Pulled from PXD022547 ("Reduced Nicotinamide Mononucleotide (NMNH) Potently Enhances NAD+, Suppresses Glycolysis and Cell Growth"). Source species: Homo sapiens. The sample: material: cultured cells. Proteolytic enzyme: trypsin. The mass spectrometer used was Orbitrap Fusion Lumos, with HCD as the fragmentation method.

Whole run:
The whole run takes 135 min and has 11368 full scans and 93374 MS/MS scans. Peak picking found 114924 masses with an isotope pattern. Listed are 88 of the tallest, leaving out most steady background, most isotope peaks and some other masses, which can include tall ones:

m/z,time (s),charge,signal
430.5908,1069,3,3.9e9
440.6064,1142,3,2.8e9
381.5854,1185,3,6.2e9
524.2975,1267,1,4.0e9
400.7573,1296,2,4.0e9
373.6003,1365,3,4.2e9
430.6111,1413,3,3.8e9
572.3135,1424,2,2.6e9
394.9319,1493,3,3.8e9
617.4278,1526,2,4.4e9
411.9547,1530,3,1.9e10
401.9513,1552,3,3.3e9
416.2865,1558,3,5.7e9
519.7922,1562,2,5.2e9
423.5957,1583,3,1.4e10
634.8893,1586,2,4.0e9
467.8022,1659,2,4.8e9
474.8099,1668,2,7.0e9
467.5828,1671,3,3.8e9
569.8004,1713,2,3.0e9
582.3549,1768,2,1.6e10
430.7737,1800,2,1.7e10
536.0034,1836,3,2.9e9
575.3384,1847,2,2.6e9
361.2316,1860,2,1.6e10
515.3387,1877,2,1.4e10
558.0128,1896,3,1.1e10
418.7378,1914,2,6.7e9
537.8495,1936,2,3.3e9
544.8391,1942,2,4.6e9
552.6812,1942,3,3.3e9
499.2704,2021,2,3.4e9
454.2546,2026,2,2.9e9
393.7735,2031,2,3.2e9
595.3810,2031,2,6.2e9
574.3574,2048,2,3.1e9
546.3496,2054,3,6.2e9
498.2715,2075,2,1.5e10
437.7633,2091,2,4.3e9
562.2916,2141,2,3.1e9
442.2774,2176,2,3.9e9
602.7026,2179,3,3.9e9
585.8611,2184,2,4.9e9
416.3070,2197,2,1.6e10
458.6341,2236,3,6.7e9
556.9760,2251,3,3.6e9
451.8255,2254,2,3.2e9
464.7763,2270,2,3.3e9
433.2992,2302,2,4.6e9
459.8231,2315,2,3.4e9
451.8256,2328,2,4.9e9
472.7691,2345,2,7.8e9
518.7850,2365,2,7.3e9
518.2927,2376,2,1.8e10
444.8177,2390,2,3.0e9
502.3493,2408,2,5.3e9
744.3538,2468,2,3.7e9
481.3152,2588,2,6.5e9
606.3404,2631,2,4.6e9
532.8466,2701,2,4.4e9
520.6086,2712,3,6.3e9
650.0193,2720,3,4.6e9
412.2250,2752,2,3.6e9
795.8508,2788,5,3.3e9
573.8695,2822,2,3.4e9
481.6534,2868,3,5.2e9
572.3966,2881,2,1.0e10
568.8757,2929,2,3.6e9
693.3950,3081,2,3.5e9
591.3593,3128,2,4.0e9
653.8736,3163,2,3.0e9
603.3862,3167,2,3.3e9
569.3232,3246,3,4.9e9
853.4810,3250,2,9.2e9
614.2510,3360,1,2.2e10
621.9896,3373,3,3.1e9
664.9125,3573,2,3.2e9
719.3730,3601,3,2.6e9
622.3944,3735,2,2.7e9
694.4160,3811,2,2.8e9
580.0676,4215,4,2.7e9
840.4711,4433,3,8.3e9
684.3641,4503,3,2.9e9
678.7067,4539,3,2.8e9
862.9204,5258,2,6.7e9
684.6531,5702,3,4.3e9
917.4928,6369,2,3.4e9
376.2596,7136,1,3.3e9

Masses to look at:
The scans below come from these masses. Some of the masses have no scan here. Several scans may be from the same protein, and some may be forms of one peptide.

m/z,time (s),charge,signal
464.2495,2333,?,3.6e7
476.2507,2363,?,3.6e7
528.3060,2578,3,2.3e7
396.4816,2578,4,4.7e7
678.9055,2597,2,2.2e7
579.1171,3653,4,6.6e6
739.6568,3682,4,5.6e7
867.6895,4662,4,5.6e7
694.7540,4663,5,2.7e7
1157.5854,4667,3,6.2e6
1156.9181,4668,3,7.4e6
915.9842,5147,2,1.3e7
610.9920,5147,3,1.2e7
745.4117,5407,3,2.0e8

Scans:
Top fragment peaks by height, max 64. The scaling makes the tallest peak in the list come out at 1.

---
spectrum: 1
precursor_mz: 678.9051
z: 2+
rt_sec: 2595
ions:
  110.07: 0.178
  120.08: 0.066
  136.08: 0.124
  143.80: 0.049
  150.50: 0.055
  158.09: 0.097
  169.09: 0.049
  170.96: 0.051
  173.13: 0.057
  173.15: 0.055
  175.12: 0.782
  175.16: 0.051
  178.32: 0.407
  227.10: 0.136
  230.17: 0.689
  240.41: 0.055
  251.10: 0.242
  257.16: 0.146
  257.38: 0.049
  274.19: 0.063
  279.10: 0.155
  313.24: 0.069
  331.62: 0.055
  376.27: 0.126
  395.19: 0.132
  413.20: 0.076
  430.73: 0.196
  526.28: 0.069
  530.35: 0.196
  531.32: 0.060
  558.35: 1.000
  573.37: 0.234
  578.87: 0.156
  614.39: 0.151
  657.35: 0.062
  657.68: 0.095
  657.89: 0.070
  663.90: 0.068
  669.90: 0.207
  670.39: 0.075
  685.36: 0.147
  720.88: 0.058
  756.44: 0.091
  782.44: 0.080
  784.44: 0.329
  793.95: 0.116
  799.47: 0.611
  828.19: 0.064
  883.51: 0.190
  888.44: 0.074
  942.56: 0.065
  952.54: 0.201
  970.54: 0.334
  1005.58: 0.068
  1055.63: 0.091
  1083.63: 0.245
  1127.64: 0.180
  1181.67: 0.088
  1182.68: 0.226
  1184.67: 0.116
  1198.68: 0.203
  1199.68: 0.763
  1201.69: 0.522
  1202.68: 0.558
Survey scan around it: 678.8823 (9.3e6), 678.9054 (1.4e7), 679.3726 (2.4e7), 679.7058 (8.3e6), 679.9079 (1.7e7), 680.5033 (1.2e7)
Proposed sequence: [Acetyl]-SAK[TMT6plex]PEVSLVR [confident]
Protein: Mitochondrial 2-oxodicarboxylate carrier (SLC25A21, Q9BQT8)
What each peak is: {"158.09": "y1-NH3", "175.12": "y1", "227.10": "PE internal", "230.17": "cleaved tag", "257.16": "y2-NH3", "274.19": "y2", "413.20": "PEVS internal", "526.28": "PEVSL internal", "530.35": "a3", "558.35": "b3", "573.37": "y5", "578.87": "y8²⁺", "614.39": "y9²⁺", "669.90": "precursor-H2O²⁺", "670.39": "precursor-NH3²⁺", "756.44": "a5", "782.44": "y7-NH3", "784.44": "b5", "799.47": "y7", "883.51": "b6", "952.54": "b7-H2O", "970.54": "b7", "1055.63": "a8", "1083.63": "b8", "1182.68": "b9"}

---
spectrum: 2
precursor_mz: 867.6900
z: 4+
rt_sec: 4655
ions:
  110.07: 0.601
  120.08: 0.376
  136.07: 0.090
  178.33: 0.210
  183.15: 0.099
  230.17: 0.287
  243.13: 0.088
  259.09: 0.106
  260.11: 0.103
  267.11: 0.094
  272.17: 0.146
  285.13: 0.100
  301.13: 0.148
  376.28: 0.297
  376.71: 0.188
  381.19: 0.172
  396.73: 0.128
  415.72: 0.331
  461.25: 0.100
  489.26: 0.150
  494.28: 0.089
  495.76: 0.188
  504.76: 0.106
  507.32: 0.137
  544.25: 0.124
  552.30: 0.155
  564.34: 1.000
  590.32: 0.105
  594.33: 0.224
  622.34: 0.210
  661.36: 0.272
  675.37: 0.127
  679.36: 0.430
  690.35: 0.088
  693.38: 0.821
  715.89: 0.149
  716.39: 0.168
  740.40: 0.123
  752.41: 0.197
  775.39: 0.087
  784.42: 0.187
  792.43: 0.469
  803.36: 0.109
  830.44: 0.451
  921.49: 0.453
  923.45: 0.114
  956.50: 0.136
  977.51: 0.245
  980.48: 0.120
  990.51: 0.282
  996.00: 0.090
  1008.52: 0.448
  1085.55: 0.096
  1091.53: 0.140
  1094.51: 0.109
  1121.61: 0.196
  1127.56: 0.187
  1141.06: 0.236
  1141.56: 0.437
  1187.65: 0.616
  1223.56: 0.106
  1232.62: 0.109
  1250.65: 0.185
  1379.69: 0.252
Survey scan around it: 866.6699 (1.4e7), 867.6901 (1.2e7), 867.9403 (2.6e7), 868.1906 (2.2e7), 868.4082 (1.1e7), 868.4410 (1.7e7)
Proposed sequence: [TMT6plex]-TYQGLESLEEVC[Carbamidomethyl]VYHSGVPIFHEGMK[TMT6plex] [confident]
Protein: Cysteine and histidine-rich domain-containing protein 1 (CHORDC1, Q9UHD1)
What each peak is: {"110.07": "imm(H)", "120.08": "imm(F)", "136.07": "imm(Y)", "230.17": "cleaved tag", "243.13": "LE internal", "259.09": "EE internal", "260.11": "VC[Carbamidomethyl] internal", "267.11": "HE internal", "285.13": "FH internal", "301.13": "YH internal", "376.28": "y1", "381.19": "HSGV internal", "415.72": "y5²⁺", "489.26": "y6²⁺", "494.28": "b2", "507.32": "y2", "564.34": "y3", "594.33": "y8²⁺", "622.34": "b3", "661.36": "b4-H2O", "675.37": "y4-H2O", "679.36": "b4", "693.38": "y4", "715.89": "y11²⁺", "716.39": "y11²⁺ 13C", "784.42": "y12²⁺", "830.44": "y5", "921.49": "b6", "977.51": "y6", "990.51": "b7-H2O", "1008.52": "b7", "1091.53": "b17²⁺", "1121.61": "b8", "1141.06": "b18²⁺", "1141.56": "b18²⁺ 13C", "1187.65": "y8", "1250.65": "b9", "1379.69": "b10"}

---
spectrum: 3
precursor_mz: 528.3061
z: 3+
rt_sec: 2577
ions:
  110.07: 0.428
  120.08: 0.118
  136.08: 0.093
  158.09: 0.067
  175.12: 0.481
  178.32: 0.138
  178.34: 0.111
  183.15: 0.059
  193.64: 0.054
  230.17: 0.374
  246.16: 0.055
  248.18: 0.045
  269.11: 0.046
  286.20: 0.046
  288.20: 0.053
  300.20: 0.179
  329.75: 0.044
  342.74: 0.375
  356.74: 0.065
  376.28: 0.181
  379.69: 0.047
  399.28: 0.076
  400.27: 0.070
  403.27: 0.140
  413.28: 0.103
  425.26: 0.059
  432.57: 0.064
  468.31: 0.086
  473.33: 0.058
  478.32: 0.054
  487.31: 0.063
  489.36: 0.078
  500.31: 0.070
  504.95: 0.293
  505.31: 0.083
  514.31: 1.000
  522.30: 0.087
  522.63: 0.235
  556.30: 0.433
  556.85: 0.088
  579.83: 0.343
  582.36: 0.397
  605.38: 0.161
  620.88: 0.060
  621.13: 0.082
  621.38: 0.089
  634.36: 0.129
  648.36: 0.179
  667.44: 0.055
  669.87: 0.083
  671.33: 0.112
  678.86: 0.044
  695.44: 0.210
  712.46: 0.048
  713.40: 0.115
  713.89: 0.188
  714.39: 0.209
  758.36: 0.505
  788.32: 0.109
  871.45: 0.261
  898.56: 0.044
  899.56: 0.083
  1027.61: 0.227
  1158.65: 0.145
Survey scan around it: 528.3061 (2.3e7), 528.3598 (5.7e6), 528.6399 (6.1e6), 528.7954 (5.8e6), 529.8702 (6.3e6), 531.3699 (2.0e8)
Proposed sequence: [TMT6plex]-RVNILSDMHLR [confident]
Protein: RNA-binding protein FXR1 (FXR1, P51114)
What each peak is: {"110.07": "imm(H)", "158.09": "y1-NH3", "175.12": "y1", "193.64": "b1²⁺", "230.17": "cleaved tag", "269.11": "MH internal", "288.20": "y2", "300.20": "b3²⁺", "356.74": "b4²⁺", "379.69": "y6²⁺", "413.28": "b5²⁺", "425.26": "y3", "468.31": "b2-NH3", "505.31": "b7-H2O²⁺", "514.31": "b7²⁺", "522.30": "precursor-H2O³⁺", "522.63": "precursor-NH3³⁺", "556.30": "y4", "579.83": "b8²⁺", "582.36": "b3-NH3", "648.36": "b9²⁺", "671.33": "y5", "695.44": "b4-NH3", "712.46": "b4", "758.36": "y6", "871.45": "y7", "1027.61": "b7", "1158.65": "b8"}

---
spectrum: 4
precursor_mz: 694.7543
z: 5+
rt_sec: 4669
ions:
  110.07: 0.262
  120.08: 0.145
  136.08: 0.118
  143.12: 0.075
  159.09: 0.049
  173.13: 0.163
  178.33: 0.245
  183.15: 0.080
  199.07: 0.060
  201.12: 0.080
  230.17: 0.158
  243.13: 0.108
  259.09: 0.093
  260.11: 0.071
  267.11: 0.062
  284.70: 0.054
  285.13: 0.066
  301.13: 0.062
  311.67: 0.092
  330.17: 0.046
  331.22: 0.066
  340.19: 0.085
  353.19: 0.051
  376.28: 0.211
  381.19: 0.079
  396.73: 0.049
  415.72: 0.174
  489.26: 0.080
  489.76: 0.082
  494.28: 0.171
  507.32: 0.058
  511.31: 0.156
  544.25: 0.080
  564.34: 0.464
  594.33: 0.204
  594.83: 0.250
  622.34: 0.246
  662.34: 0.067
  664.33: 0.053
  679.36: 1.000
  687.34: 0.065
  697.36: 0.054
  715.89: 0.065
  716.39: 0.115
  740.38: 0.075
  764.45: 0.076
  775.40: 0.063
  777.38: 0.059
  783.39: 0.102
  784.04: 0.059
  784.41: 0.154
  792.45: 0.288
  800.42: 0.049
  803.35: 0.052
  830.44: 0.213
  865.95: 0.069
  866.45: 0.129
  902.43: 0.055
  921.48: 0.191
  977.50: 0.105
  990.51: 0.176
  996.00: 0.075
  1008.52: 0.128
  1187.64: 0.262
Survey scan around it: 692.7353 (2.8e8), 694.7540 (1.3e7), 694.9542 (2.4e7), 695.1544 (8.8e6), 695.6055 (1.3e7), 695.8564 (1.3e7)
Proposed sequence: [TMT6plex]-TYQGLESLEEVC[Carbamidomethyl]VYHSGVPIFHEGMK[TMT6plex] via the M+2 peak [confident]
Protein: Cysteine and histidine-rich domain-containing protein 1 (CHORDC1, Q9UHD1)
What each peak is: {"110.07": "imm(H)", "120.08": "imm(F)", "136.08": "imm(Y)", "173.13": "SL-CO internal", "201.12": "SL internal", "230.17": "cleaved tag", "243.13": "LE internal", "259.09": "EE internal", "260.11": "VC[Carbamidomethyl] internal", "267.11": "HE internal", "285.13": "FH internal", "301.13": "YH internal", "330.17": "LES internal", "331.22": "b1", "376.28": "y1", "381.19": "HSGV internal", "415.72": "y5²⁺", "489.26": "y6²⁺", "489.76": "y6²⁺ 13C", "494.28": "b2", "507.32": "y2", "564.34": "y3", "594.33": "y8²⁺", "594.83": "y8²⁺ 13C", "622.34": "b3", "662.34": "b4-NH3", "679.36": "b4", "715.89": "y11²⁺", "716.39": "y11²⁺ 13C", "764.45": "a5", "784.41": "y12²⁺", "792.45": "b5", "830.44": "y5", "865.95": "y13²⁺", "866.45": "y13²⁺ 13C", "921.48": "b6", "977.50": "y6", "990.51": "b7-H2O", "1008.52": "b7", "1187.64": "y8"}

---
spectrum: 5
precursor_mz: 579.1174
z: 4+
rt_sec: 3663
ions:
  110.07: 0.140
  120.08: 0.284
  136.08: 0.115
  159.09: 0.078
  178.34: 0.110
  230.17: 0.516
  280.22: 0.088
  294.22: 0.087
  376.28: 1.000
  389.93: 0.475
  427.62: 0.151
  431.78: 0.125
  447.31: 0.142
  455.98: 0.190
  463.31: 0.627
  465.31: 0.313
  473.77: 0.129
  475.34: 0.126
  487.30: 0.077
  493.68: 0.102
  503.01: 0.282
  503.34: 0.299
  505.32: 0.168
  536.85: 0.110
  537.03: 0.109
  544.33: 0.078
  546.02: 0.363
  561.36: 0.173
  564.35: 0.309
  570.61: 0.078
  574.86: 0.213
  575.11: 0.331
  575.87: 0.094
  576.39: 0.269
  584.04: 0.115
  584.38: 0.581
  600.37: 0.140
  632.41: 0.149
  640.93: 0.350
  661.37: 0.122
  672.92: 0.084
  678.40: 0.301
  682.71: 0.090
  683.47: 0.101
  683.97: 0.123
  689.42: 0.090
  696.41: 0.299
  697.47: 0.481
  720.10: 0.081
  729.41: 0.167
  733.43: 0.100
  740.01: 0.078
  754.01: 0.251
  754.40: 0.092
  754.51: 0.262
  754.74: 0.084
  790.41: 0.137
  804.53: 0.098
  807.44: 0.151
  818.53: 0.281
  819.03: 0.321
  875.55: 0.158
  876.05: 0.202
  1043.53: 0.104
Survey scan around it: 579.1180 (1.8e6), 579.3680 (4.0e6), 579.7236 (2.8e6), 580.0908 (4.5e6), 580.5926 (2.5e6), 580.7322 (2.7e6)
Proposed sequence: [TMT6plex]-K[TMT6plex]PLRVDLILENTSK[TMT6plex] [confident]
Protein: Ribosome biogenesis protein NOP53 (NOP53, Q9NZM5)
What each peak is: {"230.17": "cleaved tag", "294.22": "b1²⁺", "376.28": "y1", "389.93": "b6³⁺", "427.62": "b7³⁺", "463.31": "y2", "465.31": "b8³⁺", "503.01": "b9³⁺", "503.34": "b9³⁺ 13C", "546.02": "b10³⁺", "564.35": "y3", "574.86": "precursor-NH3⁴⁺", "575.11": "precursor-NH3⁴⁺ 13C", "575.87": "b6-NH3²⁺", "584.38": "b6²⁺", "632.41": "b7-NH3²⁺", "640.93": "b7²⁺", "661.37": "y4-NH3", "678.40": "y4", "697.47": "b8²⁺", "754.01": "b9²⁺", "754.51": "b9²⁺ 13C", "790.41": "y5-NH3", "807.44": "y5", "818.53": "b10²⁺", "819.03": "b10²⁺ 13C", "875.55": "b11²⁺", "876.05": "b11²⁺ 13C"}

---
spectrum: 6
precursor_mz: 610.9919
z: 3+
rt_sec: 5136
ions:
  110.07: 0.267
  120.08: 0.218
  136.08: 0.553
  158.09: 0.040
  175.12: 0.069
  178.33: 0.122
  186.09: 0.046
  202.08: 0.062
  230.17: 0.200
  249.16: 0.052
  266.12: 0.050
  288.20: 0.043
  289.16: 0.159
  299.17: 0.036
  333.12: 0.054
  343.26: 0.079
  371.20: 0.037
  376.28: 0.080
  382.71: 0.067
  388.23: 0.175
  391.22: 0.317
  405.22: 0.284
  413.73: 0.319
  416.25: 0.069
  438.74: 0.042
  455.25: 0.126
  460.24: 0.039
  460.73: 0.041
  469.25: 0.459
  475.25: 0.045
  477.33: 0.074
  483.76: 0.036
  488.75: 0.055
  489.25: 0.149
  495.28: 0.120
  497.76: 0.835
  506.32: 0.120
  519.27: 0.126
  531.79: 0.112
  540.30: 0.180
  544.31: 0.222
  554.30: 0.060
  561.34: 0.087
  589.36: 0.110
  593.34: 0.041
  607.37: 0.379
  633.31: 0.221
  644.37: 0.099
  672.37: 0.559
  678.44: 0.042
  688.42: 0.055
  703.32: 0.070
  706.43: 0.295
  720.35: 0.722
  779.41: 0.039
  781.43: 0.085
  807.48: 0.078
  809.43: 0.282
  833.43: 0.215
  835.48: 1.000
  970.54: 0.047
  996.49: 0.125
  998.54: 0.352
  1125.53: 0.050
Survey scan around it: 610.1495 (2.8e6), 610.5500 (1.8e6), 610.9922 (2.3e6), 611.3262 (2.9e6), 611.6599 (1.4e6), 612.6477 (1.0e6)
Proposed sequence: [TMT6plex]-LYTVEYLSNMVGGR [confident]
Protein: Bleomycin hydrolase (BLMH, Q13867)
What each peak is: {"136.08": "imm(Y)", "158.09": "y1-NH3", "175.12": "y1", "202.08": "SN internal", "230.17": "cleaved tag", "289.16": "y3", "333.12": "SNM internal", "343.26": "b1", "371.20": "y4-NH3", "388.23": "y4", "506.32": "b2", "519.27": "y5", "589.36": "b3-H2O", "607.37": "b3", "633.31": "y6", "678.44": "a4", "688.42": "b4-H2O", "703.32": "y7-NH3", "706.43": "b4", "720.35": "y7", "807.48": "a5", "833.43": "y8", "835.48": "b5", "970.54": "a6", "996.49": "y9", "998.54": "b6", "1125.53": "y10"}

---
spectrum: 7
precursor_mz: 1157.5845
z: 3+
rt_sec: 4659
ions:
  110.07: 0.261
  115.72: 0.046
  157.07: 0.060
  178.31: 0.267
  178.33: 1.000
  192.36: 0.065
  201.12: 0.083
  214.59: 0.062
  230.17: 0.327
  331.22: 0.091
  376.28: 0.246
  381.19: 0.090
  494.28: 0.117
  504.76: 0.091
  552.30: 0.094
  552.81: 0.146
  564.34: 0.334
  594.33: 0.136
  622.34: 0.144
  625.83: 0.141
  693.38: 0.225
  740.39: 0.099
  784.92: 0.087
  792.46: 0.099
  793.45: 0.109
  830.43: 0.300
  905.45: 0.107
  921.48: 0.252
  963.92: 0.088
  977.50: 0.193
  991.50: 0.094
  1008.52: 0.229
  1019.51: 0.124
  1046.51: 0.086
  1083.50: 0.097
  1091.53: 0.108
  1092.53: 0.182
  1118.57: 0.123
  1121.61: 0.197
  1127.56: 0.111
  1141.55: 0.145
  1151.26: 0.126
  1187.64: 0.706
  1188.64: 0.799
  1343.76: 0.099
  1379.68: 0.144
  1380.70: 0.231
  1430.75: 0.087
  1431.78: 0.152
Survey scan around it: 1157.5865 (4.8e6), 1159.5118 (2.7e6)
Proposed sequence: [TMT6plex]-TYQGLESLEEVC[Carbamidomethyl]VYHSGVPIFHEGMK[TMT6plex] via the M+3 peak [confident]
Protein: Cysteine and histidine-rich domain-containing protein 1 (CHORDC1, Q9UHD1)
What each peak is: {"110.07": "imm(H)", "201.12": "SL internal", "230.17": "cleaved tag", "331.22": "b1", "376.28": "y1", "381.19": "HSGV internal", "494.28": "b2", "564.34": "y3", "594.33": "y8²⁺", "622.34": "b3", "693.38": "y4", "792.46": "b5", "830.43": "y5", "921.48": "b6", "977.50": "y6", "991.50": "b7-NH3", "1008.52": "b7", "1019.51": "b15²⁺", "1046.51": "y25³⁺", "1091.53": "b17²⁺", "1121.61": "b8", "1187.64": "y8", "1188.64": "y8 13C", "1343.76": "y10", "1379.68": "b10", "1430.75": "y11"}

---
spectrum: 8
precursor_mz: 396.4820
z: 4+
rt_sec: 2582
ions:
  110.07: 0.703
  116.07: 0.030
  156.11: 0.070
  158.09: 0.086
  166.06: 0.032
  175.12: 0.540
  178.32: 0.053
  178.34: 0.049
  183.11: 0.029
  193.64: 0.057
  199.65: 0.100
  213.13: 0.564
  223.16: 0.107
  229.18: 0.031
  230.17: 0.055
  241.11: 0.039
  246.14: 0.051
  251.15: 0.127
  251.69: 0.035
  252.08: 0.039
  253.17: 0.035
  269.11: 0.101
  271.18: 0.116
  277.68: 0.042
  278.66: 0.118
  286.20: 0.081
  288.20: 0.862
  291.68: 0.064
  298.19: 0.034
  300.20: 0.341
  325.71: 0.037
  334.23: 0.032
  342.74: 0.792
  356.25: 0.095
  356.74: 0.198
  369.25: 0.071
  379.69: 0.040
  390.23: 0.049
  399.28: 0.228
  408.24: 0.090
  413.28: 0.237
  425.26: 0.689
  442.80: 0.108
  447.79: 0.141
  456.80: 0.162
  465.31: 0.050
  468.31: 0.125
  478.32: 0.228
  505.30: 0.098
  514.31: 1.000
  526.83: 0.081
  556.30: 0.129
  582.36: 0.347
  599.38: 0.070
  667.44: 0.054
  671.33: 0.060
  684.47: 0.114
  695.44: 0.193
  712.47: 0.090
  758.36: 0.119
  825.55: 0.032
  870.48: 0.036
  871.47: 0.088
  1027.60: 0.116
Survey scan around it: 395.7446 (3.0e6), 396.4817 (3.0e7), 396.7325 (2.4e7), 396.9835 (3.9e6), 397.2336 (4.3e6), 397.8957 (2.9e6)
The same neutral mass as scan 3, at another charge and at about the same time. Recurring here: that scan's b7²⁺, y1, y2, y3, y4, y5, y6 and y6²⁺.
Proposed sequence: [TMT6plex]-RVNILSDMHLR [confident]
Protein: RNA-binding protein FXR1 (FXR1, P51114)
What each peak is: {"110.07": "imm(H)", "158.09": "y1-NH3", "175.12": "y1", "193.64": "b1²⁺", "213.13": "y3²⁺", "223.16": "HL-CO internal", "230.17": "cleaved tag", "241.11": "MH-CO internal", "251.15": "HL internal", "269.11": "MH internal", "271.18": "y2-NH3", "278.66": "y4²⁺", "288.20": "y2", "291.68": "b3-NH3²⁺", "300.20": "b3²⁺", "356.74": "b4²⁺", "379.69": "y6²⁺", "408.24": "y3-NH3", "413.28": "b5²⁺", "425.26": "y3", "447.79": "b6-H2O²⁺", "456.80": "b6²⁺", "468.31": "b2-NH3", "505.30": "b7-H2O²⁺", "514.31": "b7²⁺", "556.30": "y4", "582.36": "b3-NH3", "599.38": "b3", "671.33": "y5", "684.47": "a4", "695.44": "b4-NH3", "712.47": "b4", "758.36": "y6", "825.55": "b5", "1027.60": "b7"}

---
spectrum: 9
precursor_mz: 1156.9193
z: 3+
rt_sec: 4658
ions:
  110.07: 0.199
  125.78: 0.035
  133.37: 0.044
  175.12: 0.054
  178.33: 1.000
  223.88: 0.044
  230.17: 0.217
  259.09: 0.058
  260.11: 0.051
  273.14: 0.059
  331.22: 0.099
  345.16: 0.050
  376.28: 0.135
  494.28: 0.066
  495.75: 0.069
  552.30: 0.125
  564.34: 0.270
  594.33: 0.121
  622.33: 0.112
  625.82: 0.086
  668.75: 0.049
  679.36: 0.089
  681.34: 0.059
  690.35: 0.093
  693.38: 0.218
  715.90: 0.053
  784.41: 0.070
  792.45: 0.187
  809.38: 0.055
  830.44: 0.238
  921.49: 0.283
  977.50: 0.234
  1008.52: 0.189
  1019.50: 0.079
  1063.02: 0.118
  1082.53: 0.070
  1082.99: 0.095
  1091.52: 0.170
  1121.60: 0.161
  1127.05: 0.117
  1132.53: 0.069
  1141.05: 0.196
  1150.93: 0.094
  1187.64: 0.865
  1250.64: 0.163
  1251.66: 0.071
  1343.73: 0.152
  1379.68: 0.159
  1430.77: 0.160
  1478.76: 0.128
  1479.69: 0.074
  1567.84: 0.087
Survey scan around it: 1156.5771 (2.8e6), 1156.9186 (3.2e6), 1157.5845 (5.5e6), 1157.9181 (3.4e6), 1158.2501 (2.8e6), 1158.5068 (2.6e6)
Proposed sequence: [TMT6plex]-TYQGLESLEEVC[Carbamidomethyl]VYHSGVPIFHEGMK[TMT6plex] via the M+1 peak [confident]
Protein: Cysteine and histidine-rich domain-containing protein 1 (CHORDC1, Q9UHD1)
What each peak is: {"110.07": "imm(H)", "230.17": "cleaved tag", "259.09": "EE internal", "260.11": "VC[Carbamidomethyl] internal", "331.22": "b1", "376.28": "y1", "494.28": "b2", "564.34": "y3", "594.33": "y8²⁺", "622.33": "b3", "679.36": "b4", "681.34": "PIFHEG internal", "693.38": "y4", "715.90": "y11²⁺", "784.41": "y12²⁺", "792.45": "b5", "830.44": "y5", "921.49": "b6", "977.50": "y6", "1008.52": "b7", "1019.50": "b15²⁺", "1063.02": "b16²⁺", "1082.53": "b17-H2O²⁺", "1082.99": "b17-NH3²⁺", "1091.52": "b17²⁺", "1121.60": "b8", "1132.53": "b18-NH3²⁺", "1141.05": "b18²⁺", "1150.93": "precursor-NH3³⁺", "1187.64": "y8", "1250.64": "b9", "1343.73": "y10", "1379.68": "b10", "1430.77": "y11", "1478.76": "b11", "1567.84": "y12"}

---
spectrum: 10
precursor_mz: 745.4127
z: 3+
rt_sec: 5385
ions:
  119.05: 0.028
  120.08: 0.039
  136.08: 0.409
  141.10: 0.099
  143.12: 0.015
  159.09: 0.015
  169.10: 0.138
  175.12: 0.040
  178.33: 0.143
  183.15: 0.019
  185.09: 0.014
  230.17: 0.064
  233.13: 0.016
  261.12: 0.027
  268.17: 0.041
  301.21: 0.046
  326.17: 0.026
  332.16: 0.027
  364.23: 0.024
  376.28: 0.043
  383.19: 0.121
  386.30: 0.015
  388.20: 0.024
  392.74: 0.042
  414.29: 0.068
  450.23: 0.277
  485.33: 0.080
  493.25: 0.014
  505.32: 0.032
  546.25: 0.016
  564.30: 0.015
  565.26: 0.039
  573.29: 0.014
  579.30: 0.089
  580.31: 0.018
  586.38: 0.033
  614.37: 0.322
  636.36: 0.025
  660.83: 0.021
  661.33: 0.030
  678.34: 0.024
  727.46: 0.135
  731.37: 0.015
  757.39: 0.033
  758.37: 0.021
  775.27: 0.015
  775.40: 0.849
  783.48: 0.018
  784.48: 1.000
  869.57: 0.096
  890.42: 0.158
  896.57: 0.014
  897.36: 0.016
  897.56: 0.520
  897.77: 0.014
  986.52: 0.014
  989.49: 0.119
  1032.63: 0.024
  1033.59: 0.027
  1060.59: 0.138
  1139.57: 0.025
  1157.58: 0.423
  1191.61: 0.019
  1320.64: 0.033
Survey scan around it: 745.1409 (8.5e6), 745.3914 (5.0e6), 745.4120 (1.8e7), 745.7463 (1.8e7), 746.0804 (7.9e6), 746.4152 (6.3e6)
Proposed sequence: unidentified

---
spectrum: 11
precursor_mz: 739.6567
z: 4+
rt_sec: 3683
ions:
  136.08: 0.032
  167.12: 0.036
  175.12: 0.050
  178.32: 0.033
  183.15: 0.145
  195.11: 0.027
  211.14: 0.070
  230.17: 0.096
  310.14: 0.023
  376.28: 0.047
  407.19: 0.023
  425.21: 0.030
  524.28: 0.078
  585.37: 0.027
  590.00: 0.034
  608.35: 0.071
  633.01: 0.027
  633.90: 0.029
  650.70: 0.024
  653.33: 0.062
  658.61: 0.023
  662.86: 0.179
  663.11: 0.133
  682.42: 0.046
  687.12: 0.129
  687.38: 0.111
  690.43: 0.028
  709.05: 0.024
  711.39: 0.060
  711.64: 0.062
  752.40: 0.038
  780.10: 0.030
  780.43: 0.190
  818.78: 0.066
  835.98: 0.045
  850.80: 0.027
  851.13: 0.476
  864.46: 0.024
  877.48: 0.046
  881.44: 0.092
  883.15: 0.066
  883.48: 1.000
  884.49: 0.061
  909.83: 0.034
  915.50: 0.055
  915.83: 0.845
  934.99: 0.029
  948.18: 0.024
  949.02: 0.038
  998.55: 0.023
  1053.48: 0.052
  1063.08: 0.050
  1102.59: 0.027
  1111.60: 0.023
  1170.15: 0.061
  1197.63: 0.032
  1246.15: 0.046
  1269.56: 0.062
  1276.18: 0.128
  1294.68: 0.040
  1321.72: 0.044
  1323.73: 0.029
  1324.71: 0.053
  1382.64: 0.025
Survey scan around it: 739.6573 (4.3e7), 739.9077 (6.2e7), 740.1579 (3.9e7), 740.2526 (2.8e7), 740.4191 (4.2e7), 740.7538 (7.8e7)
Proposed sequence: LPPPPDIK[TMT6plex]K[TMT6plex]EISEGDEVEVYSR [confident]
Protein: RNA-binding protein FXR1 (FXR1, P51114)
What each peak is: {"136.08": "imm(Y)", "167.12": "PP-CO internal", "175.12": "y1", "183.15": "a2", "195.11": "PP internal", "211.14": "b2", "230.17": "cleaved tag", "310.14": "PPD internal", "407.19": "PPPD internal", "425.21": "y3", "524.28": "y4", "653.33": "y5", "662.86": "y19⁴⁺", "663.11": "y19⁴⁺ 13C", "687.12": "y20⁴⁺", "687.38": "y20⁴⁺ 13C", "711.39": "y21⁴⁺", "711.64": "y21⁴⁺ 13C", "752.40": "y6", "780.43": "y16³⁺", "818.78": "y17³⁺", "851.13": "y18³⁺", "881.44": "y7", "883.48": "y19³⁺", "915.83": "y20³⁺", "948.18": "y21³⁺", "1053.48": "y9", "1170.15": "y16²⁺", "1269.56": "y11", "1276.18": "y18²⁺", "1324.71": "y19²⁺", "1382.64": "y12"}

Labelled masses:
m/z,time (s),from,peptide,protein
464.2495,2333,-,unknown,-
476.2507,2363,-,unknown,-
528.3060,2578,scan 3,[TMT6plex]-RVNILSDMHLR,FXR1
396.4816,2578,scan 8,[TMT6plex]-RVNILSDMHLR,FXR1
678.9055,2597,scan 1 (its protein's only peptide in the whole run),[Acetyl]-SAK[TMT6plex]PEVSLVR,SLC25A21 (rests on one peptide)
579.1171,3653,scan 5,[TMT6plex]-K[TMT6plex]PLRVDLILENTSK[TMT6plex],NOP53
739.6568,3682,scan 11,LPPPPDIK[TMT6plex]K[TMT6plex]EISEGDEVEVYSR,FXR1
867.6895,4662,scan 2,[TMT6plex]-TYQGLESLEEVC[Carbamidomethyl]VYHSGVPIFHEGMK[TMT6plex],CHORDC1
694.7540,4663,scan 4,[TMT6plex]-TYQGLESLEEVC[Carbamidomethyl]VYHSGVPIFHEGMK[TMT6plex] via the M+2 peak,CHORDC1
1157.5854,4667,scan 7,[TMT6plex]-TYQGLESLEEVC[Carbamidomethyl]VYHSGVPIFHEGMK[TMT6plex] via the M+3 peak,CHORDC1
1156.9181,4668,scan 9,[TMT6plex]-TYQGLESLEEVC[Carbamidomethyl]VYHSGVPIFHEGMK[TMT6plex] via the M+1 peak,CHORDC1
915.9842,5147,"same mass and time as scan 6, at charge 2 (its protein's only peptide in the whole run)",[TMT6plex]-LYTVEYLSNMVGGR,BLMH (rests on one peptide)
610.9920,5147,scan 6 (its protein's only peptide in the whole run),[TMT6plex]-LYTVEYLSNMVGGR,BLMH (rests on one peptide)
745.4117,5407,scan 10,unknown,-

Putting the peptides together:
- Scans 3, 8 and 11: 2 peptides of RNA-binding protein FXR1 (FXR1, P51114). These scans cover residues 49-70 and 180-190 of its 621 residues.